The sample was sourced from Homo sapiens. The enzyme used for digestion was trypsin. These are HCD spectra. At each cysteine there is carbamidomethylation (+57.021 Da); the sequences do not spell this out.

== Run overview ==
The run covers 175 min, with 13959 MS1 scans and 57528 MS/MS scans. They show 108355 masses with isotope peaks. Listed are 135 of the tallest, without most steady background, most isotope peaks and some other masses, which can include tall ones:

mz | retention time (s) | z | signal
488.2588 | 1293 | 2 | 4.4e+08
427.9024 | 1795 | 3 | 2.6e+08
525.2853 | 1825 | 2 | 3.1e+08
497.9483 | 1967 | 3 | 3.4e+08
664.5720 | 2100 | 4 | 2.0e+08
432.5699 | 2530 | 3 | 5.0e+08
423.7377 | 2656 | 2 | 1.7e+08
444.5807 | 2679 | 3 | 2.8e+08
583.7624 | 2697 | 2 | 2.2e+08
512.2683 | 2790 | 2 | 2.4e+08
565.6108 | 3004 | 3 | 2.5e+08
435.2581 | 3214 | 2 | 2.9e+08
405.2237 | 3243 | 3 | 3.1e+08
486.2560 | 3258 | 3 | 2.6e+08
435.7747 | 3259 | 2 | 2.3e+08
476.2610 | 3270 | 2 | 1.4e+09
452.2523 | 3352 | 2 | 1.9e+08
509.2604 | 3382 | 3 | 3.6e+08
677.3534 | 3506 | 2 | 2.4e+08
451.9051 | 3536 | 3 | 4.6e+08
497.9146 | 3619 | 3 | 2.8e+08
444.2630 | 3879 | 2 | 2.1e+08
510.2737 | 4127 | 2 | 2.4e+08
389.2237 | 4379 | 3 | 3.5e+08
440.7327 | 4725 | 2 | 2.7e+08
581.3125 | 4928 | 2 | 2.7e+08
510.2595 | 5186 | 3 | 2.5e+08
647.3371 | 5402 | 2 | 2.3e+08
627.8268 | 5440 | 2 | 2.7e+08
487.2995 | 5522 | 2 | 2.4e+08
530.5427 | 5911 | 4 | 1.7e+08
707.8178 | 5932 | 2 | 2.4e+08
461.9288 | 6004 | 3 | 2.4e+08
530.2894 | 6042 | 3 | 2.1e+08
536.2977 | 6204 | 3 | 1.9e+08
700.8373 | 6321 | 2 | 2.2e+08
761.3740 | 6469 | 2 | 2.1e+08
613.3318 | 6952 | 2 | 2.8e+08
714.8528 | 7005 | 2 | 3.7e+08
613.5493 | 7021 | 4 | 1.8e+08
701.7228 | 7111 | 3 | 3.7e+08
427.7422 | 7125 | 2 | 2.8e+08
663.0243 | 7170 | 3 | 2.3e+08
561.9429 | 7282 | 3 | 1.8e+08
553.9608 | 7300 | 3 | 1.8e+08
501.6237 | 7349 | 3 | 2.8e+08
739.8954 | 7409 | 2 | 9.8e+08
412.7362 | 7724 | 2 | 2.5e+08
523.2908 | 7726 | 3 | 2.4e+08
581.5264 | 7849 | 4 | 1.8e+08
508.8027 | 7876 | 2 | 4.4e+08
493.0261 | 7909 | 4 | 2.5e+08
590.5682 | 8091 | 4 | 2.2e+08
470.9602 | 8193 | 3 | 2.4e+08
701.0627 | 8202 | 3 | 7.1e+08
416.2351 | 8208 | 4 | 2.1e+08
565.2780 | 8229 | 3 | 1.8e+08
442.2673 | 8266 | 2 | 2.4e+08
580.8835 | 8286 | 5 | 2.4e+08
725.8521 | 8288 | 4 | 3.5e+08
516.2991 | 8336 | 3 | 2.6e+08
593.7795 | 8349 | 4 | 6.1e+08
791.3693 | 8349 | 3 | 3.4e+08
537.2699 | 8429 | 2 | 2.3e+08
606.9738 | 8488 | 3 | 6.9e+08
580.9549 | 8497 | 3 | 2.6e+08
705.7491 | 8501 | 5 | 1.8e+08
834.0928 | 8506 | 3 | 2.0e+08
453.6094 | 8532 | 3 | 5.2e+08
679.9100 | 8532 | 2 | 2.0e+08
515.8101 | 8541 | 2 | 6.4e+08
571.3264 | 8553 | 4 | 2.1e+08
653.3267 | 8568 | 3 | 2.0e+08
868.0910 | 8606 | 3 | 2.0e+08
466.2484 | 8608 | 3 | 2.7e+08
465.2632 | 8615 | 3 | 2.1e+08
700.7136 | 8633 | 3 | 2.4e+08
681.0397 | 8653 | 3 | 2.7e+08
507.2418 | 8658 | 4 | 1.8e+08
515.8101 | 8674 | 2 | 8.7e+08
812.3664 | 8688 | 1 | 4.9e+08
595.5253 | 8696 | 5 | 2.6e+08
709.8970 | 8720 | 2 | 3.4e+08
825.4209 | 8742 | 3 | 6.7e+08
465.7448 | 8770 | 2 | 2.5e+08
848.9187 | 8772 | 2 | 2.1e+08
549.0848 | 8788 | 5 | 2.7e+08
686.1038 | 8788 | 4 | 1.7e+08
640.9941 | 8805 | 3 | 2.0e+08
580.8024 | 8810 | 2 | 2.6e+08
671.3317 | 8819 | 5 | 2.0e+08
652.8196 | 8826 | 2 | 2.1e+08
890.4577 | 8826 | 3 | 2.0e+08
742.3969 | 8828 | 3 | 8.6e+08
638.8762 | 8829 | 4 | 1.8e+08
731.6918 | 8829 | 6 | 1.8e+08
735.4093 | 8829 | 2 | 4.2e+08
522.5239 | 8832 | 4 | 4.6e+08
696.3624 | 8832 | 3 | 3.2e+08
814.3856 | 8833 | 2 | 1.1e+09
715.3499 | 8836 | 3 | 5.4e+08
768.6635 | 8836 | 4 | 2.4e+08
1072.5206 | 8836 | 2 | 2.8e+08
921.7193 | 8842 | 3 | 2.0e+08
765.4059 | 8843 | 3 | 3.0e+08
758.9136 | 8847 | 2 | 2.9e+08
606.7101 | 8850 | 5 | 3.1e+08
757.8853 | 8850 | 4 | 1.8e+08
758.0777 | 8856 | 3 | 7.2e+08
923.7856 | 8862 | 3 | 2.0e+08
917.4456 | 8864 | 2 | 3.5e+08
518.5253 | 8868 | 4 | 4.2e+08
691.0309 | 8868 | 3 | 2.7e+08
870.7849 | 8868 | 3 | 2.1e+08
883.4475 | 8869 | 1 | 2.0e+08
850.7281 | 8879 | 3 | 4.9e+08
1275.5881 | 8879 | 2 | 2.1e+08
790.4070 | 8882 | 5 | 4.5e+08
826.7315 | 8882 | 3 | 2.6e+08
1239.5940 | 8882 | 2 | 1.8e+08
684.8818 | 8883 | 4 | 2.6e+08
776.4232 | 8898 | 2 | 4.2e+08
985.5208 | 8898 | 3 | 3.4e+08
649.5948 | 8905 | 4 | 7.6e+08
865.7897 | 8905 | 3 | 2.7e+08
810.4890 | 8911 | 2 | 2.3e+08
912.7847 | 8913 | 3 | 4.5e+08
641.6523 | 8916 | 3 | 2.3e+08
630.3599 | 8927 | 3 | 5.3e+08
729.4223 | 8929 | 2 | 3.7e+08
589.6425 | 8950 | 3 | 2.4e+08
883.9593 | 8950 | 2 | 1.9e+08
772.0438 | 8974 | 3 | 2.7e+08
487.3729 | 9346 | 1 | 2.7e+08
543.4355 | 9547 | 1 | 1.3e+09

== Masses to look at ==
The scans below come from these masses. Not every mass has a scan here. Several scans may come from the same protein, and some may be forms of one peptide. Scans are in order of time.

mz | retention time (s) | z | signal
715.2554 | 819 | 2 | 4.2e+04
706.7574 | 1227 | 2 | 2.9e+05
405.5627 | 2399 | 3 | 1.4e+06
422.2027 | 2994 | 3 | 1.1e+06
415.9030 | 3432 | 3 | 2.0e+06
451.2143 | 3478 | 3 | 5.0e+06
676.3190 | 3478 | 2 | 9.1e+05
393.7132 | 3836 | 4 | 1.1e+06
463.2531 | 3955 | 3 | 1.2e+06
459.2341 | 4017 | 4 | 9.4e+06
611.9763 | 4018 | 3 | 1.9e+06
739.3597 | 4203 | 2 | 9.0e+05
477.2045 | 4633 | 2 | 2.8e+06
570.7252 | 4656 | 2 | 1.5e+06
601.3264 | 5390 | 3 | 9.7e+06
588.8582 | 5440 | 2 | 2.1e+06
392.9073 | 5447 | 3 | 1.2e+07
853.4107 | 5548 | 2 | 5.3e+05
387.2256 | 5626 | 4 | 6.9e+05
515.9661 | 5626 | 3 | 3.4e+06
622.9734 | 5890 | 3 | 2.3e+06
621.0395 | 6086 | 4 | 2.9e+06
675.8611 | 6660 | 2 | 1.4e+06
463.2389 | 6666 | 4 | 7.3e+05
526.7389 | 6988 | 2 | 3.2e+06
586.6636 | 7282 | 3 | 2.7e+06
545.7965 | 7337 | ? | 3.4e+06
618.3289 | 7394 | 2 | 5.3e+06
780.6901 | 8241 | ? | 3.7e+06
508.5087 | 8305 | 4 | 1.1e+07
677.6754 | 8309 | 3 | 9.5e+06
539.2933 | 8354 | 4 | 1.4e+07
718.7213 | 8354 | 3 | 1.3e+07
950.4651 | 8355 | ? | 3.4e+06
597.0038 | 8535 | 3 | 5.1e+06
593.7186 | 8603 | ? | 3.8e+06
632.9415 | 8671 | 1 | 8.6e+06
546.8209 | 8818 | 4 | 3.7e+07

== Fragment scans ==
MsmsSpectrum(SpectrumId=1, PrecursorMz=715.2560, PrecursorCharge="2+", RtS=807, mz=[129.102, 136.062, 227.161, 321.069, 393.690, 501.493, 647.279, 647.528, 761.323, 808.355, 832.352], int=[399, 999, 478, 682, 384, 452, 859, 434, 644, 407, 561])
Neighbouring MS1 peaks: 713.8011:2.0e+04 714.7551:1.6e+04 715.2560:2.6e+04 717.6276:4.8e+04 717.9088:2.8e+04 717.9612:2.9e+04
Peak identities:
y1-H2O 129.102
b2 321.069
y5 647.279
y6 761.323
y7 832.352
Interpretation: CCM(ox)EANPECNK via the M+1 peak (confidence 90%)
Protein: DmX-like protein 2 (DMXL2, Q8TDJ6)

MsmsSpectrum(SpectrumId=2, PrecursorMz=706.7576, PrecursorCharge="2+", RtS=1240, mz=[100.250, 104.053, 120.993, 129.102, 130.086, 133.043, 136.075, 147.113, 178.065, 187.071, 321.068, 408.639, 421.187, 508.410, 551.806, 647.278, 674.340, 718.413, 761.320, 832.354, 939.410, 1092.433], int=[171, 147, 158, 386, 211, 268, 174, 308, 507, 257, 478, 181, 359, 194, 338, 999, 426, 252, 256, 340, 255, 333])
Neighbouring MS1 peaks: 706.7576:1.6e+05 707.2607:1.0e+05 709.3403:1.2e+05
Peak identities:
imm M 104.053
y1-H2O 129.102
y1-NH3 130.086
a1 133.043
y1 147.113
b2 321.068
y3 421.187
y5 647.278
y6 761.320
y7 832.354
y9 1092.433
Interpretation: CCMEANPECNK (confidence 99%)
Protein: DmX-like protein 2 (DMXL2, Q8TDJ6)

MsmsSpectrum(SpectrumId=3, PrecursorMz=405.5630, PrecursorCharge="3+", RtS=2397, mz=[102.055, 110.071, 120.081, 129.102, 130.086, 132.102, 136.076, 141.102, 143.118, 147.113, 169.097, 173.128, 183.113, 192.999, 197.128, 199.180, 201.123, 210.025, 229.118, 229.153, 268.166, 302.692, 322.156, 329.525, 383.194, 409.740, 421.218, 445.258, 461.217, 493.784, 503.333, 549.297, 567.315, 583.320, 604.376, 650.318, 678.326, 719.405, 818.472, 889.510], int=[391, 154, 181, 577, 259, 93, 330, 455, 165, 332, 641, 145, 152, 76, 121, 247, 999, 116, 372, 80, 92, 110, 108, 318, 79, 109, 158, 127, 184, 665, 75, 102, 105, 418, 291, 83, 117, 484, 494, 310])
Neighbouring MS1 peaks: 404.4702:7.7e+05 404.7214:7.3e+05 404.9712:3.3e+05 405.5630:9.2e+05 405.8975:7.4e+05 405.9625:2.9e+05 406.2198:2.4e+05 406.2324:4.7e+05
Peak identities:
imm E 102.055
y1-H2O 129.102
y1-NH3 130.086
int. PA-CO 141.102
y1 147.113
int. PA 169.097
a2 201.123
b2 229.118
int. PAV 268.166
y5 2+ 302.692
y9 3+ 329.525
int. PAVD 383.194
y7 2+ 409.740
y8 2+ 445.258
y9 2+ 493.784
y4 503.333
y10-H2O 2+ 549.297
y5 604.376
y6 719.405
y7 818.472
y8 889.510
Interpretation: VEPAVDTSRIK (confidence 99%)
Protein: Filamin-B (FLNB, O75369)

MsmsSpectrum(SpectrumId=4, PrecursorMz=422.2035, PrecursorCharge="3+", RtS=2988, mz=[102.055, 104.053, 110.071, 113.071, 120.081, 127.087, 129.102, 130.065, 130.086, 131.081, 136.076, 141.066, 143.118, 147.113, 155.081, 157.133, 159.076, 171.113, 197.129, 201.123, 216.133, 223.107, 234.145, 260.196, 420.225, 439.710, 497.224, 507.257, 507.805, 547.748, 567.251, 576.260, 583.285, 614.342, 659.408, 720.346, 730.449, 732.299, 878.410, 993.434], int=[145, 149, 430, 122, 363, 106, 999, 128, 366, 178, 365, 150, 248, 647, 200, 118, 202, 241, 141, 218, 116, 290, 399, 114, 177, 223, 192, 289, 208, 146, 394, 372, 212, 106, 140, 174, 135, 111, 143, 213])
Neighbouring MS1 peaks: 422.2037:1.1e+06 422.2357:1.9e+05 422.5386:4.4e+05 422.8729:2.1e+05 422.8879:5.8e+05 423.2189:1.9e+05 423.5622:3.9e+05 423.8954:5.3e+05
Peak identities:
imm H 110.071
y1-H2O 129.102
y1-NH3 130.086
int. GT-CO 131.081
imm Y 136.076
int. GT-H2O 141.066
a2 143.118
y1 147.113
int. GT 159.076
b2 171.113
y2-H2O 216.133
y2 234.145
y3 420.225
y7 2+ 439.710
y8 2+ 497.224
y9 2+ 547.748
y10-H2O 2+ 567.251
y10 2+ 576.260
y4 583.285
y5 720.346
y7 878.410
y8 993.434
Interpretation: LGTDGTHYWSK (confidence 99%)
Protein: Dihydropyrimidinase-related protein 1 (CRMP1, Q14194)

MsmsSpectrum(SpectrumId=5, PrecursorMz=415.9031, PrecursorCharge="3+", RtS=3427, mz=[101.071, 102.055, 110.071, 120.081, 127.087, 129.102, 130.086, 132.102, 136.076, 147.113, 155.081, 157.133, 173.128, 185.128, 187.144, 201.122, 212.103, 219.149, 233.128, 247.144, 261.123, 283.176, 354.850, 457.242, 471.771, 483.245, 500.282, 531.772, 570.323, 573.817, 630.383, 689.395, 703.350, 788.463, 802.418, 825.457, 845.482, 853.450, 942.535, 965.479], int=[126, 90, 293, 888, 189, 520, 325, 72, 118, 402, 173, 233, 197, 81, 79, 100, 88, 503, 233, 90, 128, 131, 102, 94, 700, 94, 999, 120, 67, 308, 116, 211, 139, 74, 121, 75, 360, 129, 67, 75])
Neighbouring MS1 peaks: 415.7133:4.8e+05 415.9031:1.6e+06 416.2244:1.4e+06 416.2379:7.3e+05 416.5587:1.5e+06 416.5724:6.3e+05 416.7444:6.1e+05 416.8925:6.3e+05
Peak identities:
imm E 102.055
imm F 120.081
int. GP-CO 127.087
y1-H2O 129.102
y1-NH3 130.086
y1 147.113
int. GP 155.081
int. GPG 212.103
a2 219.149
b2 247.144
y9 2+ 471.771
y10 2+ 500.282
y11 2+ 573.817
y6 689.395
y7 788.463
y8 845.482
y9 942.535
Interpretation: VFGPGVERSGLK (confidence 99%)
Protein: Filamin-B (FLNB, O75369)

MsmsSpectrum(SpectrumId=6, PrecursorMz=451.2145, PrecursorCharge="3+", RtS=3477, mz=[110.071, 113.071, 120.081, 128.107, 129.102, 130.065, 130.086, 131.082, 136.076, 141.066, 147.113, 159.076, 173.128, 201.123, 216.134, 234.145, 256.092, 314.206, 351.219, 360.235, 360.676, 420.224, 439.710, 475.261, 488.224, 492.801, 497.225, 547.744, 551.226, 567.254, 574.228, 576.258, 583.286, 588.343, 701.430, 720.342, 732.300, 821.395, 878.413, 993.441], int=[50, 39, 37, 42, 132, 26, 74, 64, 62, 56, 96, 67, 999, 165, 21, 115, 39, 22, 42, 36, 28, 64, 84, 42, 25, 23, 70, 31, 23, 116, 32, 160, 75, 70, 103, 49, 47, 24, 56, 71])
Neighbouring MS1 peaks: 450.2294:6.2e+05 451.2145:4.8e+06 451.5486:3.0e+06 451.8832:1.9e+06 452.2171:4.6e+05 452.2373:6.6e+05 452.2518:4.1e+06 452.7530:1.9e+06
Relative to scan 4, the neutral mass is about 87.03 Da heavier. Recurring here: scan 4's y4, y5, y7, y7 2+, y8, y8 2+, y9 2+ and y10 2+.
Peak identities:
imm H 110.071
y1-H2O 129.102
y1-NH3 130.086
int. GT-CO 131.082
imm Y 136.076
int. GT-H2O 141.066
y1 147.113
int. GT 159.076
a2 173.128
b2 201.123
y2-H2O 216.134
y2 234.145
y5 2+ 360.676
y3 420.224
y7 2+ 439.710
y8-H2O 2+ 488.224
y8 2+ 497.225
y9 2+ 547.744
y10-H2O 2+ 567.254
y10 2+ 576.258
y4 583.286
y5 720.342
y6 821.395
y7 878.413
y8 993.441
Interpretation: SLGTDGTHYWSK (confidence 99%)
Protein: Dihydropyrimidinase-related protein 1 (CRMP1, Q14194)

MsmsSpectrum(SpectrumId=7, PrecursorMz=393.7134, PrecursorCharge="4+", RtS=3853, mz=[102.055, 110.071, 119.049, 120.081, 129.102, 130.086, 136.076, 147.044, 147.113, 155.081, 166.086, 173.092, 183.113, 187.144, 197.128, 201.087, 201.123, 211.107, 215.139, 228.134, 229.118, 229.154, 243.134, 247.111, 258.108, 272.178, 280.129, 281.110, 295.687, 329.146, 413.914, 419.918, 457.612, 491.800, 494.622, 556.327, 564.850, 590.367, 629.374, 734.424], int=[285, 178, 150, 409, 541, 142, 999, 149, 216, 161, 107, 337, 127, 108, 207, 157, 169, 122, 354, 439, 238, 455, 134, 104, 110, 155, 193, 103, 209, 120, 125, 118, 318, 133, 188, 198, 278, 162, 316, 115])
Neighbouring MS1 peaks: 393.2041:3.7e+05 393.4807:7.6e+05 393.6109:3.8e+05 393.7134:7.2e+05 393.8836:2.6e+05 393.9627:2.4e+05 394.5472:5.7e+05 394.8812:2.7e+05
Peak identities:
imm H 110.071
imm F 120.081
y1-H2O 129.102
y1-NH3 130.086
imm Y 136.076
y1 147.113
y2-NH3 201.123
y5 2+ 295.687
y5 590.367
y7 734.424
Interpretation: YGGPNHIVGSPFKAK (confidence 60%) / something unlisted (confidence 40%)
Protein: Filamin-B (FLNB, O75369), if the peptide is right

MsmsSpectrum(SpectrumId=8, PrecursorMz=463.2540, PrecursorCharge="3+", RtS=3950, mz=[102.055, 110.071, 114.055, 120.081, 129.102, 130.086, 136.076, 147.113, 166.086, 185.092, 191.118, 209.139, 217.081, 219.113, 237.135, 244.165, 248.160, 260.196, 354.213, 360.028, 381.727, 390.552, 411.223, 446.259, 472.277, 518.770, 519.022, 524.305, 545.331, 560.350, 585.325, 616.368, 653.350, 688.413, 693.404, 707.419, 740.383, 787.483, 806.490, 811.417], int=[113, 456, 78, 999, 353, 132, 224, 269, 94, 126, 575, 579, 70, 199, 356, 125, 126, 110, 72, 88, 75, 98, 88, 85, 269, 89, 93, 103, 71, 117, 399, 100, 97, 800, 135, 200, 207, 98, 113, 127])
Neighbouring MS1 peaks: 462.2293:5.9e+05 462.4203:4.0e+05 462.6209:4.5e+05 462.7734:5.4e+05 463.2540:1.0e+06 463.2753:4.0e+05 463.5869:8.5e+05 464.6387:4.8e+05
Peak identities:
imm E 102.055
imm H 110.071
imm F 120.081
y1-H2O 129.102
y1-NH3 130.086
imm Y 136.076
y1 147.113
a2 191.118
b2 219.113
y9 3+ 390.552
y7 2+ 472.277
y9 2+ 585.325
y5 693.404
y6 806.490
Interpretation: AFPEHLYQRVK (confidence 99%)
Protein: Dihydropyrimidinase-related protein 1 (CRMP1, Q14194)

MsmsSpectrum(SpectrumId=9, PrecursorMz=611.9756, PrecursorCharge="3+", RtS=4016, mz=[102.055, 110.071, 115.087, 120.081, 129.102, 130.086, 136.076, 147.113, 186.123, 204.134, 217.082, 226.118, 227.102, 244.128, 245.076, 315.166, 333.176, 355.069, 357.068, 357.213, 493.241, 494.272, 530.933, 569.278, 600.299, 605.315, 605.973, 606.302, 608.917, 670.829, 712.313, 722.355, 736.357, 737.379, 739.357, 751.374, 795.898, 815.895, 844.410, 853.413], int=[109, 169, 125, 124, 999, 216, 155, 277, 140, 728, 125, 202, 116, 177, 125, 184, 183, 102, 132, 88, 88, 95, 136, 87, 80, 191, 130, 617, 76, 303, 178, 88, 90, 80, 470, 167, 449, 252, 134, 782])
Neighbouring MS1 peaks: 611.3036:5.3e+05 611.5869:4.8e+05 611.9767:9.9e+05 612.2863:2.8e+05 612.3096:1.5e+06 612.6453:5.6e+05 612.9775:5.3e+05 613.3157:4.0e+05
Peak identities:
imm E 102.055
imm H 110.071
y1-H2O 129.102
y1-NH3 130.086
imm Y 136.076
y1 147.113
y2-H2O 186.123
y2 204.134
b2-H2O 226.118
b2-NH3 227.102
b2 244.128
y3-H2O 315.166
y3 333.176
b3 357.213
y12 3+ 493.241
b4 494.272
y13 3+ 530.933
y14 3+ 569.278
p-H2O 3+ 605.973
p-NH3 3+ 606.302
y11 2+ 670.829
y6 712.313
y12 2+ 739.357
b12 2+ 751.374
y13 2+ 795.898
b13 2+ 815.895
b14 2+ 844.410
y14 2+ 853.413
Interpretation: KDLHMERVISYEEGK (confidence 99%)
Protein: GTP-binding protein Rheb (RHEB, Q15382)

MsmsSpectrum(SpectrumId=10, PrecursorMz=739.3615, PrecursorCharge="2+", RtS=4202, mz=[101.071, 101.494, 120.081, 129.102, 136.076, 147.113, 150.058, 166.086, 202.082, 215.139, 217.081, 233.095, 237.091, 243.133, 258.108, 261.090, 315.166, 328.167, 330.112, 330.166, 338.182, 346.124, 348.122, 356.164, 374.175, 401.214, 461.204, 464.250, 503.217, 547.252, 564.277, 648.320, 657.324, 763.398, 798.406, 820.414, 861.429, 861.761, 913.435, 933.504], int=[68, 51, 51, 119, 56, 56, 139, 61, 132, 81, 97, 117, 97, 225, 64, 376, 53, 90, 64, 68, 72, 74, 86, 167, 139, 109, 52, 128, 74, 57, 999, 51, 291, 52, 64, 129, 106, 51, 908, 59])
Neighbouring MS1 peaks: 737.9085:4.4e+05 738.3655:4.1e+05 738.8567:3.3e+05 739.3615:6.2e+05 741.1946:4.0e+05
Peak identities:
y1-H2O 129.102
imm Y 136.076
y1 147.113
b3 258.108
int. SEL 330.166
y4 464.250
y7 763.398
y8 820.414
y9 933.504
Interpretation: ADAASELGPTTPYGK (confidence 95%)
Protein: Endophilin-B2 (SH3GLB2, Q9NR46)

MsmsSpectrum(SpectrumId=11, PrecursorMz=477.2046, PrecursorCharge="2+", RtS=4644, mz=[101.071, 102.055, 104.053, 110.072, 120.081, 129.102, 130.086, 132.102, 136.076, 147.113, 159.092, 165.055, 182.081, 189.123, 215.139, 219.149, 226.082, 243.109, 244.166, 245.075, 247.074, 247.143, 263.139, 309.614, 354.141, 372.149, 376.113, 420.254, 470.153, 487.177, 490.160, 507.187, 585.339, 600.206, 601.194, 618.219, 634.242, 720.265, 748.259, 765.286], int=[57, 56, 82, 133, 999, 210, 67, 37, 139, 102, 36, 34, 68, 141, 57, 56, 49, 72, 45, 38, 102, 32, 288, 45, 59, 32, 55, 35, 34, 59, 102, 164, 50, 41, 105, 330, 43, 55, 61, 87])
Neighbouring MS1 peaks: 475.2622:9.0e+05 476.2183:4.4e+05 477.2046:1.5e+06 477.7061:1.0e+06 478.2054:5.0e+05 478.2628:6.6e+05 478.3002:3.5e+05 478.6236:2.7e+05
Peak identities:
imm Q 101.071
imm E 102.055
imm M 104.053
imm F 120.081
y2 189.123
int. FV-CO 219.149
int. NQ 243.109
int. DE 245.075
b2 247.074
int. FV 247.143
int. ENQ-H2O 354.141
int. ENQ 372.149
b3 376.113
int. DENQ 487.177
b4 490.160
b5-H2O 600.206
b5-NH3 601.194
b5 618.219
b6-NH3 748.259
b6 765.286
Interpretation: MDENQFVA (confidence 98%)
Protein: Dihydropyrimidinase-related protein 1 (CRMP1, Q14194) (or a close relative)

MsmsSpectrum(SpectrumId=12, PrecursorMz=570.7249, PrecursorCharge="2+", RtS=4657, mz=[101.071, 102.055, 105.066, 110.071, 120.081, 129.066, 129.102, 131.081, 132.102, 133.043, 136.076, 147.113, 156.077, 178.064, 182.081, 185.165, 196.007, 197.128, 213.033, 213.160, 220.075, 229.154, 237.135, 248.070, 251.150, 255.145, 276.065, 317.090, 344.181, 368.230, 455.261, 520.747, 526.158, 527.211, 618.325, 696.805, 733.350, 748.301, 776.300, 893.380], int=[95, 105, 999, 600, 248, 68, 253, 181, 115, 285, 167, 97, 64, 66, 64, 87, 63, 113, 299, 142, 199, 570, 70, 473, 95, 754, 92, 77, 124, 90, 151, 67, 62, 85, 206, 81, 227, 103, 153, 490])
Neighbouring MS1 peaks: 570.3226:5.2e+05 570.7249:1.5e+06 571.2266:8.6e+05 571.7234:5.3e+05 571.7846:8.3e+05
Peak identities:
imm H 110.071
imm C(cam) 133.043
imm Y 136.076
a2 220.075
y2-H2O 237.135
b2 248.070
int. LH 251.150
y2 255.145
int. CD 276.065
y3 368.230
y4 455.261
int. CDYS 526.158
y8 2+ 527.211
y5 618.325
y6 733.350
y7 893.380
Interpretation: SCCDYSLHV (confidence 99%)
Protein: Dihydropyrimidinase-related protein 1 (CRMP1, Q14194) (or a close relative)

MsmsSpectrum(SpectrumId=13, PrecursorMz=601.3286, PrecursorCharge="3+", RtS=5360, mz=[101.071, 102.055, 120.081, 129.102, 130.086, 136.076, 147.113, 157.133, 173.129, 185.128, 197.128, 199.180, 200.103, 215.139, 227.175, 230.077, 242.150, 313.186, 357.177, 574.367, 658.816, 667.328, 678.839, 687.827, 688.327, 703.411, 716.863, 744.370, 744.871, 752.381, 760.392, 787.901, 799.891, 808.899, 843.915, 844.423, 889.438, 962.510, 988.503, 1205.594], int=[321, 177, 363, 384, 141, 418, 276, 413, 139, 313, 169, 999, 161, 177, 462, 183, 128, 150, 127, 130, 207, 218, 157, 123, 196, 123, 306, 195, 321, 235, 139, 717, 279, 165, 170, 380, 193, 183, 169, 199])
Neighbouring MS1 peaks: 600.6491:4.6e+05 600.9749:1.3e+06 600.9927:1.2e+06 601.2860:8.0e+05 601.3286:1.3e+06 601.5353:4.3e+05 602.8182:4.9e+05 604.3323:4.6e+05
Peak identities:
imm Q 101.071
imm E 102.055
y1-H2O 129.102
y1-NH3 130.086
y1 147.113
int. LA-CO 157.133
int. LA 185.128
a2 199.180
b2 227.175
int. AAV 242.150
y5 574.367
y11-NH3 2+ 658.816
y11 2+ 667.328
y6 703.411
y12 2+ 716.863
y13 2+ 752.381
y14 2+ 787.901
y8 962.510
y10 1205.594
Interpretation: LLAAVQDQCVEIRSAK via the M+1 peak (confidence 99%)
Protein: NBAS subunit of NRZ tethering complex (NBAS, A2RRP1)

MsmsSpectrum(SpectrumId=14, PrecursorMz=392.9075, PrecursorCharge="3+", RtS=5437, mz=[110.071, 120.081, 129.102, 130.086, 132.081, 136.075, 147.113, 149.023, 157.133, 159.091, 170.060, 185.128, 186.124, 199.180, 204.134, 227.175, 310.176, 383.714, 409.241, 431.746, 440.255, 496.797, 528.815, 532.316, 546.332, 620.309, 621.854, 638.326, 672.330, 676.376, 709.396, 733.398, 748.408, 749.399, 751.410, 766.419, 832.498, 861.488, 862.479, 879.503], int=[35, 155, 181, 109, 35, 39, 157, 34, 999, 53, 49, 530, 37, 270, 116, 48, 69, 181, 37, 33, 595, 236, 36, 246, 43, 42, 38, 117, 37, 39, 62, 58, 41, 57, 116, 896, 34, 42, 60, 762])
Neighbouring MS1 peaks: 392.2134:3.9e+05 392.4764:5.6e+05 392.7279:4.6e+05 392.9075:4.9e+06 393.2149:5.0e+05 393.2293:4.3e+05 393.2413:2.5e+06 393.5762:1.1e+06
Peak identities:
y1-H2O 129.102
y1-NH3 130.086
imm Y 136.075
y1 147.113
a2 157.133
b2 185.128
y2-H2O 186.124
int. IL-CO 199.180
y2 204.134
int. IL 227.175
y7 2+ 383.714
y8-NH3 2+ 431.746
y8 2+ 440.255
y9 2+ 496.797
y10 2+ 532.316
y5 546.332
y6 709.396
y7-H2O 748.408
y7-NH3 749.399
y7 766.419
y8-H2O 861.488
y8-NH3 862.479
y8 879.503
Interpretation: IAILGYRSVGK (confidence 99%)
Protein: GTP-binding protein Rheb (RHEB, Q15382)

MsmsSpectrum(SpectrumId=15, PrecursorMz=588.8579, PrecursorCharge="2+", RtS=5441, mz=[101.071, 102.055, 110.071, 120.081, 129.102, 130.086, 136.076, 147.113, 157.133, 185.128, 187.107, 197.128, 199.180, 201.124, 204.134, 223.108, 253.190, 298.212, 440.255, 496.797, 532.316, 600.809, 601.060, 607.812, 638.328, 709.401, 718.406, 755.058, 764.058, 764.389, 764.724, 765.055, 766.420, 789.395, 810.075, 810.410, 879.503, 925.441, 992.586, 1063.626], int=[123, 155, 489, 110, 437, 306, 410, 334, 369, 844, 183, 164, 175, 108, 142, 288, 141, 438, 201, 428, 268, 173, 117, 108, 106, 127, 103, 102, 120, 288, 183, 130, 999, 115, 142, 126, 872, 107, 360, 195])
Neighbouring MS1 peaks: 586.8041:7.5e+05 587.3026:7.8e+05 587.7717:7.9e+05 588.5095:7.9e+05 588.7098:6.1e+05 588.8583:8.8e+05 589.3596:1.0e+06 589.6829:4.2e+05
Same neutral mass as scan 14, in a different charge state and at about the same time. Recurring here: that scan's y1, y2, y6, y7, y8, y8 2+, y9 2+ and y10 2+.
Peak identities:
y1-H2O 129.102
y1-NH3 130.086
imm Y 136.076
y1 147.113
a2 157.133
b2 185.128
y2-NH3 187.107
y2 204.134
b3 298.212
y8 2+ 440.255
y9 2+ 496.797
y10 2+ 532.316
y6 709.401
y7 766.420
y8 879.503
y9 992.586
y10 1063.626
Interpretation: IAILGYRSVGK (confidence 99%)
Protein: GTP-binding protein Rheb (RHEB, Q15382)

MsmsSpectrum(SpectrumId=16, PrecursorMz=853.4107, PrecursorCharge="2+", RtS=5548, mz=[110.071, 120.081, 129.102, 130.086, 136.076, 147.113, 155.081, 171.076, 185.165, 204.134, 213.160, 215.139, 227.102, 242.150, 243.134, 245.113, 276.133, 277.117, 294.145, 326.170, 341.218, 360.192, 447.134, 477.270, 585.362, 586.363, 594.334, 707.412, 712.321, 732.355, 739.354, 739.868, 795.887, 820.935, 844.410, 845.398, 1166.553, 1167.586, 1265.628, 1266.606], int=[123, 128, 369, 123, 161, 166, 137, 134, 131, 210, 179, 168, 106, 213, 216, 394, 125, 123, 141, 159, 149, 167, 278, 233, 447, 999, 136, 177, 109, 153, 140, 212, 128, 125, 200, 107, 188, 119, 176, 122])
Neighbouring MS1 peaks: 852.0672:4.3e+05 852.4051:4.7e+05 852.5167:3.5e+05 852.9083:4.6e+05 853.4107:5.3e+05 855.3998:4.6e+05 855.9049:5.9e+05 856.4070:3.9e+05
Relative to scan 9, the neutral mass is about 128.10 Da lighter. The peaks in common include scan 9's y1, y2, y6, y12 2+ and y13 2+.
Peak identities:
imm H 110.071
y1-H2O 129.102
y1-NH3 130.086
imm Y 136.076
y1 147.113
y2 204.134
y6 712.321
y12 2+ 739.354
y13 2+ 795.887
p-H2O 2+ 844.410
Interpretation: DLHMERVISYEEGK (confidence 90%)
Protein: GTP-binding protein Rheb (RHEB, Q15382)

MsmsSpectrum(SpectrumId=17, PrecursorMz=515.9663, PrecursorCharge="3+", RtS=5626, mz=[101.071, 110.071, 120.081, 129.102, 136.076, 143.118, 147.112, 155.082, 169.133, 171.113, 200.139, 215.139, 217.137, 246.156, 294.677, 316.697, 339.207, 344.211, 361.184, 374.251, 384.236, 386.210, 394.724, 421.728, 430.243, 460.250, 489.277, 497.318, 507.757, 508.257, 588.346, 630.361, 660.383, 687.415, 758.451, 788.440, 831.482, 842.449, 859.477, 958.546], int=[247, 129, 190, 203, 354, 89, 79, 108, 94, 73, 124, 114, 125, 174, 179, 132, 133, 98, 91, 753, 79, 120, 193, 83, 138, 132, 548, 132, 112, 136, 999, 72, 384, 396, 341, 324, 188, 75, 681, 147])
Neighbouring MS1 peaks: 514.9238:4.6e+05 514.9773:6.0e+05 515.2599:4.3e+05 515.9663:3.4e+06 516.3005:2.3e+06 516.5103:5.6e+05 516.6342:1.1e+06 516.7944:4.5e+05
Peak identities:
imm Q 101.071
y1-H2O 129.102
imm Y 136.076
int. AV-CO 143.118
y1 147.112
int. AV 171.113
a2 200.139
y5 2+ 294.677
y6 2+ 344.211
y3 374.251
b3 384.236
b6-NH3 2+ 386.210
b6 2+ 394.724
b7-NH3 2+ 421.728
b7 2+ 430.243
y4 489.277
b4 497.318
y5 588.346
b5 660.383
y6 687.415
y7 758.451
b6 788.440
a7 831.482
b7-NH3 842.449
b7 859.477
b8 958.546
Interpretation: NLRLYQAVVDARK (confidence 99%)
Protein: DmX-like protein 2 (DMXL2, Q8TDJ6)

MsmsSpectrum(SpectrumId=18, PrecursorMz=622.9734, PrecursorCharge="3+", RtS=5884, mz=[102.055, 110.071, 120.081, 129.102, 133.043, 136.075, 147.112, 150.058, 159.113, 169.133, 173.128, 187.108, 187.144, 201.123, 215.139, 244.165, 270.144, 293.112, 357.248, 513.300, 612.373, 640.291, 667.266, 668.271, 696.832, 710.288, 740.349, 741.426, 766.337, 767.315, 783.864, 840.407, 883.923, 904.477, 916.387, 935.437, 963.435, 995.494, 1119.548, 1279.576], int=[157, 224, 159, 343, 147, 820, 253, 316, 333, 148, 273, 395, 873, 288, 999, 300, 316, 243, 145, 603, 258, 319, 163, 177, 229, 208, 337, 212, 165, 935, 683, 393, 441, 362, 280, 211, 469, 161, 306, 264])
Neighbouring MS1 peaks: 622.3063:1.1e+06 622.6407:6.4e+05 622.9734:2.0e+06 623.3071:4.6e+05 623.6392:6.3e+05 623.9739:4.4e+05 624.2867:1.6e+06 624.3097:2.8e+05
Peak identities:
imm E 102.055
y1-H2O 129.102
imm Y 136.075
y1 147.112
y2 244.165
int. PAT 270.144
y5 513.300
y6 612.373
b6 710.288
y7 741.426
b7 767.315
y14 2+ 783.864
y8 904.477
a9 935.437
b9 963.435
Interpretation: SRGMYDGPVYEVPATPK (confidence 99%)
Protein: Dihydropyrimidinase-related protein 1 (CRMP1, Q14194)

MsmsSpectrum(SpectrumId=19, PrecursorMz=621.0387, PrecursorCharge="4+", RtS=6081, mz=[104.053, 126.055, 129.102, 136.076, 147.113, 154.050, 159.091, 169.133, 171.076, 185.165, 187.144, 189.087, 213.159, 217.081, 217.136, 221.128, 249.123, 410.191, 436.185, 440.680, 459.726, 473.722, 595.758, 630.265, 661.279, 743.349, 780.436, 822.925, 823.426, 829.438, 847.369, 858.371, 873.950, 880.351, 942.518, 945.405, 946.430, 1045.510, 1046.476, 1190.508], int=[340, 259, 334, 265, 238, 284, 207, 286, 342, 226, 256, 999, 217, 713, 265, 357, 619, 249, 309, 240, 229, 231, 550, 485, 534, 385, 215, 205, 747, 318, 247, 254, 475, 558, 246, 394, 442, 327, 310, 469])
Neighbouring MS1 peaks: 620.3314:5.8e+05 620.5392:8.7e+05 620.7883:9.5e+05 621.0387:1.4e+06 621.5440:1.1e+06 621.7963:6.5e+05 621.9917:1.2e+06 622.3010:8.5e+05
Peak identities:
imm M 104.053
y1-H2O 129.102
y1 147.113
int. VL-CO 185.165
a2 189.087
int. VL 213.159
b2 217.081
y3 436.185
b8 2+ 473.722
y11 2+ 595.758
y5 630.265
y12 2+ 661.279
y6 743.349
b7 847.369
y7 858.371
y8 945.405
b9 1045.510
y11 1190.508
Interpretation: SESQCRVVVLMGSTSDLGHCEK via the M+2 peak (confidence 99%)
Protein: Bifunctional phosphoribosylaminoimidazole carboxylase/phosphoribosylaminoimidazole succinocarboxamide synthetase (PAICS, P22234)

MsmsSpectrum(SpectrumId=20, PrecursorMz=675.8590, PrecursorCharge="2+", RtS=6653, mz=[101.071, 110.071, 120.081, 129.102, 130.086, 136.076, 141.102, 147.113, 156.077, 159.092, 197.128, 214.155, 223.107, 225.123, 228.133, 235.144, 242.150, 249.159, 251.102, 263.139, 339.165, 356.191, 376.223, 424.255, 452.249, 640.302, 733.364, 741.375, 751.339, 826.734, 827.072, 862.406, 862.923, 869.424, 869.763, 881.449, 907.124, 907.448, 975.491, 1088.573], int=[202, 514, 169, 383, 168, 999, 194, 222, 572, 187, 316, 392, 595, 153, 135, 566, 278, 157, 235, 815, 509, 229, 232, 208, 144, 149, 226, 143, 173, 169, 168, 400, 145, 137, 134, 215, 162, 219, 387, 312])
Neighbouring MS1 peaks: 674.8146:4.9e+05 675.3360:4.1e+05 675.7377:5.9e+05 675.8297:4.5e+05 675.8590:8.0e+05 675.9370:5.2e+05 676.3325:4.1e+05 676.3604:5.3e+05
Peak identities:
y1-H2O 129.102
y1-NH3 130.086
imm Y 136.076
y1 147.113
a2 235.144
b2 263.139
b3 376.223
y7 733.364
y8 862.406
y9 975.491
y10 1088.573
Interpretation: VYLLENGACIAK (confidence 65%) / VYLLENGACLAK (confidence 20%)
The I/L forms fit the peaks equally well.
Protein: Regulating synaptic membrane exocytosis protein 1 (RIMS1, Q86UR5) (or a close relative)

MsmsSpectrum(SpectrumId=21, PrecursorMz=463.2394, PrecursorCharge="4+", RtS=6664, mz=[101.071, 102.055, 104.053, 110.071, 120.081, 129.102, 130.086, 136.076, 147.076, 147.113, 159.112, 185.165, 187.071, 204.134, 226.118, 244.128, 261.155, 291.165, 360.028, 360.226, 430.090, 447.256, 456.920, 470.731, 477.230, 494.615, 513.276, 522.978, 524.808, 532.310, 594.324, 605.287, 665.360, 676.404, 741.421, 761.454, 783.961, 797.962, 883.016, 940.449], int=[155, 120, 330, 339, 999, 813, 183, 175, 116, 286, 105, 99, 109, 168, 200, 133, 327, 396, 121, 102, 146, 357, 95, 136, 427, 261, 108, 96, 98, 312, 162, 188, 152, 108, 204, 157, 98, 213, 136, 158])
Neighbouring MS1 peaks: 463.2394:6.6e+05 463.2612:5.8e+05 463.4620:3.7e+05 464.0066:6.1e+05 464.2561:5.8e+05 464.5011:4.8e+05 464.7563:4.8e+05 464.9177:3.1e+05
Peak identities:
imm E 102.055
imm M 104.053
imm H 110.071
imm F 120.081
y1-H2O 129.102
y1-NH3 130.086
y1 147.113
a2 185.165
y2-NH3 244.128
y2 261.155
y3 360.226
y4 447.256
b8 2+ 470.731
y5 594.324
y6 665.360
b8 940.449
Interpretation: VIHKESDMIMAFSVNK via the M+1 peak (confidence 90%)
Protein: DmX-like protein 2 (DMXL2, Q8TDJ6)

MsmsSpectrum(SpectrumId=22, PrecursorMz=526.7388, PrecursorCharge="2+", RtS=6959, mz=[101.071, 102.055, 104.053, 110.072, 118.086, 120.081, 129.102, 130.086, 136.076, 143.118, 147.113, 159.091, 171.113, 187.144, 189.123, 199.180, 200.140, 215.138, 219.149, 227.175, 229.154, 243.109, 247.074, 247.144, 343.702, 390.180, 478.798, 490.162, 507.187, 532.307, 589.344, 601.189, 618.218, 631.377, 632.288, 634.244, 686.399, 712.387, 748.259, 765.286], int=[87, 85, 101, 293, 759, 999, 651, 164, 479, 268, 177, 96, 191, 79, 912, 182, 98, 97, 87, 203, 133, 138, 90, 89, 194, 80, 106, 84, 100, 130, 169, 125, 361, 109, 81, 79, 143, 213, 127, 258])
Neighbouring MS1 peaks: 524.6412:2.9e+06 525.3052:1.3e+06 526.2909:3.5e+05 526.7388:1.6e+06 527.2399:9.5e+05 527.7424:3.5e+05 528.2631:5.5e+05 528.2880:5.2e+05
Compared with scan 11, this peptide measures about 99.07 Da heavier. Recurring here: that scan's b2, b4, b5 and b6.
Peak identities:
imm Q 101.071
imm E 102.055
imm M 104.053
y1 118.086
imm F 120.081
y2-H2O 171.113
y2 189.123
int. FV-CO 219.149
int. NQ 243.109
b2 247.074
int. FV 247.144
int. NQF 390.180
b4 490.162
b5-NH3 601.189
b5 618.218
b6-NH3 748.259
b6 765.286
Interpretation: MDENQFVAV (confidence 99%)
Protein: Dihydropyrimidinase-related protein 1 (CRMP1, Q14194) (or a close relative)

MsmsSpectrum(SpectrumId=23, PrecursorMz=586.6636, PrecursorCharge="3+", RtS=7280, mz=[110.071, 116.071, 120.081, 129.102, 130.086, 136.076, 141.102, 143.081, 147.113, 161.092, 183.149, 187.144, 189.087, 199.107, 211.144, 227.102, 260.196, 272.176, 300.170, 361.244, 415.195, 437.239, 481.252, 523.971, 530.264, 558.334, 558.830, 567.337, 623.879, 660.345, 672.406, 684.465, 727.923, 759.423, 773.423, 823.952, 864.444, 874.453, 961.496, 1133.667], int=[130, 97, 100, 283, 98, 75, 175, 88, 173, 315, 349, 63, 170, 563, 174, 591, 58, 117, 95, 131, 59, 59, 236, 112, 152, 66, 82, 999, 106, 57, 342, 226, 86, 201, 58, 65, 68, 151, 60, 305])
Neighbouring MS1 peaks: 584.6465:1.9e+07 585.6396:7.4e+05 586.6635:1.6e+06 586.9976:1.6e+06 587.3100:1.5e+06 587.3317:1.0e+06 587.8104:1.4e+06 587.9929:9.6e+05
Peak identities:
imm H 110.071
y1-H2O 129.102
y1-NH3 130.086
y1 147.113
a2 161.092
int. PL-CO 183.149
b2 189.087
int. PT 199.107
int. PL 211.144
int. PE 227.102
y2 260.196
y3 361.244
int. PEPL 437.239
y14 3+ 523.971
y10-H2O 2+ 558.334
y10-H2O 2+ 13C 558.830
y10 2+ 567.337
y11 2+ 623.879
int. PLPTNH 660.345
y12 2+ 672.406
y6 684.465
y13-H2O 2+ 727.923
y10 1133.667
Interpretation: TSPEPLPTNHPLLTLK (confidence 99%)
Protein: Glyoxylate reductase/hydroxypyruvate reductase (GRHPR, Q9UBQ7)

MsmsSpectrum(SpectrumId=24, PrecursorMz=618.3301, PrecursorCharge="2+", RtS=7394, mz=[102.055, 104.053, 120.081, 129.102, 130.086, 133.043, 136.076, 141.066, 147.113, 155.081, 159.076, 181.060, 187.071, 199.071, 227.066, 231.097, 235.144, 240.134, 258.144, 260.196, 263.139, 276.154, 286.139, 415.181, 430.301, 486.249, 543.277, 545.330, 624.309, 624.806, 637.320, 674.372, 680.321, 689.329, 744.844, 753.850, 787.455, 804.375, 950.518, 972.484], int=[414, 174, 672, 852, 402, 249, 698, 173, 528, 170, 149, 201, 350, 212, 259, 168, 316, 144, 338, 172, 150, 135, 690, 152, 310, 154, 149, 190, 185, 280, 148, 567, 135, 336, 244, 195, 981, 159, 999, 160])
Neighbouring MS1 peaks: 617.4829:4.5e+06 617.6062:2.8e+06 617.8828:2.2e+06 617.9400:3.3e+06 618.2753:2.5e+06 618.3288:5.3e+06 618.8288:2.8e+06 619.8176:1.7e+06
Peak identities:
imm E 102.055
y1-H2O 129.102
y1-NH3 130.086
imm Y 136.076
y1 147.113
a2 159.076
b2 187.071
int. VY-CO 235.144
a3 258.144
y2 260.196
int. VY 263.139
b3 286.139
int. LEDG 415.181
y4 430.301
y5 545.330
y6 674.372
y7 787.455
y8 950.518
Interpretation: ADVYLEDGLIK (confidence 99%)
Protein: Dihydropyrimidinase-related protein 1 (CRMP1, Q14194)

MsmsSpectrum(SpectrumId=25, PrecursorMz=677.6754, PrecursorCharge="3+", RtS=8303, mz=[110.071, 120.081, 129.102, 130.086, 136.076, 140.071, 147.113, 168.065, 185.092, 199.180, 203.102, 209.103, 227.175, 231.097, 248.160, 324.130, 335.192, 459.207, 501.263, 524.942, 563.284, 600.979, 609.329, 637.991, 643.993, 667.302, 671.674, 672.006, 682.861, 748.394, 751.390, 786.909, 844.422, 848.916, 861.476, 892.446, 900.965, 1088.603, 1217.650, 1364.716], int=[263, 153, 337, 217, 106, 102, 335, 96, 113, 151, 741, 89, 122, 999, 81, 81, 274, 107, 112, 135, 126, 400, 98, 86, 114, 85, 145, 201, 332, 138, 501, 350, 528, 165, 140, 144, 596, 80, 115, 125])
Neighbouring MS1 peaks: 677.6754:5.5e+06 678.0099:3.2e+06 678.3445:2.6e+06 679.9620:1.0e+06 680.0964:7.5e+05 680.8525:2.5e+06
Peak identities:
imm H 110.071
imm F 120.081
y1-H2O 129.102
y1-NH3 130.086
y1 147.113
int. LL-CO 199.180
a2 203.102
int. AH 209.103
int. LL 227.175
b2 231.097
y2 248.160
int. DAH 324.130
y3 335.192
b4 459.207
y15 3+ 563.284
y16 3+ 600.979
y11 2+ 609.329
y17 3+ 643.993
b6 667.302
p-H2O 3+ 671.674
p-NH3 3+ 672.006
y12 2+ 682.861
y7 748.394
y13 2+ 751.390
y14 2+ 786.909
y15 2+ 844.422
b15 2+ 848.916
y8 861.476
y16 2+ 900.965
y10 1088.603
y11 1217.650
y12 1364.716
Interpretation: TELDAHFENLLARADSTK (confidence 99%)
Protein: Endophilin-B2 (SH3GLB2, Q9NR46)

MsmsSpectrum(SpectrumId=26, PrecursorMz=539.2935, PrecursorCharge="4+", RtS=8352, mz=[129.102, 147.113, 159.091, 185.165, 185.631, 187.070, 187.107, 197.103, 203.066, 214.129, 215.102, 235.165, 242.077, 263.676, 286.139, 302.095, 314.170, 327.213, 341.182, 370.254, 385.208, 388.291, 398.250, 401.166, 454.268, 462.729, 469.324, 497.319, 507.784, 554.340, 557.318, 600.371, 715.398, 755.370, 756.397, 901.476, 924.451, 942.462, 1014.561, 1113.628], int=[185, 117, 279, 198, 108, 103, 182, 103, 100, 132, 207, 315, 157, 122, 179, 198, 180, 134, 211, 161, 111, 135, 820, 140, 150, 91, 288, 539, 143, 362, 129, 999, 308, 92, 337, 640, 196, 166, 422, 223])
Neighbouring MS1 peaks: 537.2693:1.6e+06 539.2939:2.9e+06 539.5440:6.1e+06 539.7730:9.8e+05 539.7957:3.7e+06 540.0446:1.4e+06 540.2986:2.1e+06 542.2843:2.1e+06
Peak identities:
y1-H2O 129.102
y1 147.113
imm W 159.091
int. DA 187.070
int. DV-CO 187.107
b2-NH3 197.103
int. SD 203.066
b2 214.129
int. DV 215.102
int. ADV 286.139
int. DAD 302.095
int. DVV 314.170
b3 327.213
int. PDK 341.182
a4 370.254
int. ADVV 385.208
y3 388.291
b4 398.250
int. DADV 401.166
int. PDKL 454.268
b10-H2O 2+ 462.729
a5 469.324
b5 497.319
y8 2+ 507.784
b6 554.340
y9 2+ 557.318
y5 600.371
y6 715.398
b8 756.397
y7 901.476
b10-H2O 924.451
b10 942.462
y8 1014.561
y9 1113.628
Interpretation: GRIAVGSDADVVIWDPDKLK (confidence 99%)
Protein: Dihydropyrimidinase-related protein 1 (CRMP1, Q14194)

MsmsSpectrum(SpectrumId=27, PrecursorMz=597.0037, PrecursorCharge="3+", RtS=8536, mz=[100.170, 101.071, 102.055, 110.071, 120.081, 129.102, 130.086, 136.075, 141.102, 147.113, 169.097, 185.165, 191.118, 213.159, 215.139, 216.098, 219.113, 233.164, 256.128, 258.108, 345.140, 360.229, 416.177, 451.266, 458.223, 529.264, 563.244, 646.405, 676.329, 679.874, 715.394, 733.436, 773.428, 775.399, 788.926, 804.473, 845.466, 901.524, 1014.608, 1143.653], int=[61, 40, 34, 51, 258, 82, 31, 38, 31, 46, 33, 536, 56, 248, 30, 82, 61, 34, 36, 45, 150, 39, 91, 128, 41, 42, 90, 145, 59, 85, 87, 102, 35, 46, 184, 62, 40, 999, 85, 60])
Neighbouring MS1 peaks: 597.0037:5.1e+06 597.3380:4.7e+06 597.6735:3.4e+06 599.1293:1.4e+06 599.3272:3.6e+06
Peak identities:
imm Q 101.071
imm E 102.055
imm F 120.081
y1-H2O 129.102
y1-NH3 130.086
int. PA-CO 141.102
y1 147.113
int. PA 169.097
a2 185.165
int. FA-CO 191.118
b2 213.159
int. SQ 216.098
int. FA 219.113
int. PAS 256.128
int. QE 258.108
int. SQE 345.140
b3 360.229
int. ASQE 416.177
y8 2+ 451.266
int. SQEI 458.223
y5 646.405
y12 2+ 679.874
y13 2+ 715.394
y6 733.436
b7 775.399
y14 2+ 788.926
y7 804.473
y15 2+ 845.466
y8 901.524
y9 1014.608
y10 1143.653
Interpretation: VLFASQEIPASPFRVK (confidence 99%)
Protein: Filamin-B (FLNB, O75369)

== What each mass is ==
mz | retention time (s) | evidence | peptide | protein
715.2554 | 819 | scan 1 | CCM(ox)EANPECNK via the M+1 peak | DMXL2
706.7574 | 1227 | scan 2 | CCMEANPECNK | DMXL2
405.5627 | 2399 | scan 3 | VEPAVDTSRIK | FLNB
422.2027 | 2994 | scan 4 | LGTDGTHYWSK | CRMP1
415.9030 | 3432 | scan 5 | VFGPGVERSGLK | FLNB
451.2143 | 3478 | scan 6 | SLGTDGTHYWSK | CRMP1
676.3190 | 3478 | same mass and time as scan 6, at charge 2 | SLGTDGTHYWSK | CRMP1
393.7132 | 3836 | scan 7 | YGGPNHIVGSPFKAK (uncertain) | FLNB, if the peptide is right
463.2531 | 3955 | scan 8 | AFPEHLYQRVK | CRMP1
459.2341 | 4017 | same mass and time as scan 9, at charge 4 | KDLHMERVISYEEGK | RHEB
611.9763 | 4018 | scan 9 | KDLHMERVISYEEGK | RHEB
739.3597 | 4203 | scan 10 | ADAASELGPTTPYGK | SH3GLB2
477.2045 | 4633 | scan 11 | MDENQFVA | CRMP1 (or a close relative)
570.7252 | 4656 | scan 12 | SCCDYSLHV | CRMP1 (or a close relative)
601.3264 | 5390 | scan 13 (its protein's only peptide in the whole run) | LLAAVQDQCVEIRSAK via the M+1 peak | NBAS (rests on one peptide)
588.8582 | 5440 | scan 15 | IAILGYRSVGK | RHEB
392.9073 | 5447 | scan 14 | IAILGYRSVGK | RHEB
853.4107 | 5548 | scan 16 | DLHMERVISYEEGK | RHEB
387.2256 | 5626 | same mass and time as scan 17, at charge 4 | NLRLYQAVVDARK | DMXL2
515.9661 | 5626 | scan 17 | NLRLYQAVVDARK | DMXL2
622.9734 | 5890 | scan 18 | SRGMYDGPVYEVPATPK | CRMP1
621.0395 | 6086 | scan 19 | SESQCRVVVLMGSTSDLGHCEK via the M+2 peak | PAICS
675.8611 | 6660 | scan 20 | VYLLENGACIAK (I or L uncertain) | RIMS1 (or a close relative)
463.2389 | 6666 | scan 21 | VIHKESDMIMAFSVNK via the M+1 peak | DMXL2
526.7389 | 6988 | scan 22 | MDENQFVAV | CRMP1 (or a close relative)
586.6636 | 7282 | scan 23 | TSPEPLPTNHPLLTLK | GRHPR
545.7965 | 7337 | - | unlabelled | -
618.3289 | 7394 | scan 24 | ADVYLEDGLIK | CRMP1
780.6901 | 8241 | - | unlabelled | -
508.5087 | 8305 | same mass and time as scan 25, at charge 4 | TELDAHFENLLARADSTK | SH3GLB2
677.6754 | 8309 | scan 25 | TELDAHFENLLARADSTK | SH3GLB2
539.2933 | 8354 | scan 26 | GRIAVGSDADVVIWDPDKLK | CRMP1
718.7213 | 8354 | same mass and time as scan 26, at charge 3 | GRIAVGSDADVVIWDPDKLK | CRMP1
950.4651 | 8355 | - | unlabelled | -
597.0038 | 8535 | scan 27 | VLFASQEIPASPFRVK | FLNB
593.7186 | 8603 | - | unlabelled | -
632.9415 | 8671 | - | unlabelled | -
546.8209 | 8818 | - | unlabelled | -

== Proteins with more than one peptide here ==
- Scans 1, 2, 17 and 21: 3 peptides of DmX-like protein 2 (DMXL2, Q8TDJ6). These scans cover residues 789-801, 1029-1039 and 2655-2670 of its 3036 residues.
- Scans 3, 5 and 27: 3 peptides of Filamin-B (FLNB, O75369). These scans cover residues 747-758, 823-838 and 1222-1232 of its 2602 residues. Scan 7 may belong here too.
- Scans 4, 6, 8, 11, 12, 18, 22, 24 and 26: 9 peptides of Dihydropyrimidinase-related protein 1 (CRMP1, Q14194). These scans cover residues 33-43, 131-139, 282-293, 375-383, 399-418, 473-483 and 495-511 of its 572 residues. 3 of the peptides could also come from a close relative.
- Scans 9, 14, 15 and 16: 3 peptides of GTP-binding protein Rheb (RHEB, Q15382). These scans cover residues 9-19 and 121-135 of its 184 residues.
- Scans 10 and 25: 2 peptides of Endophilin-B2 (SH3GLB2, Q9NR46). These scans cover residues 33-50 and 99-113 of its 395 residues.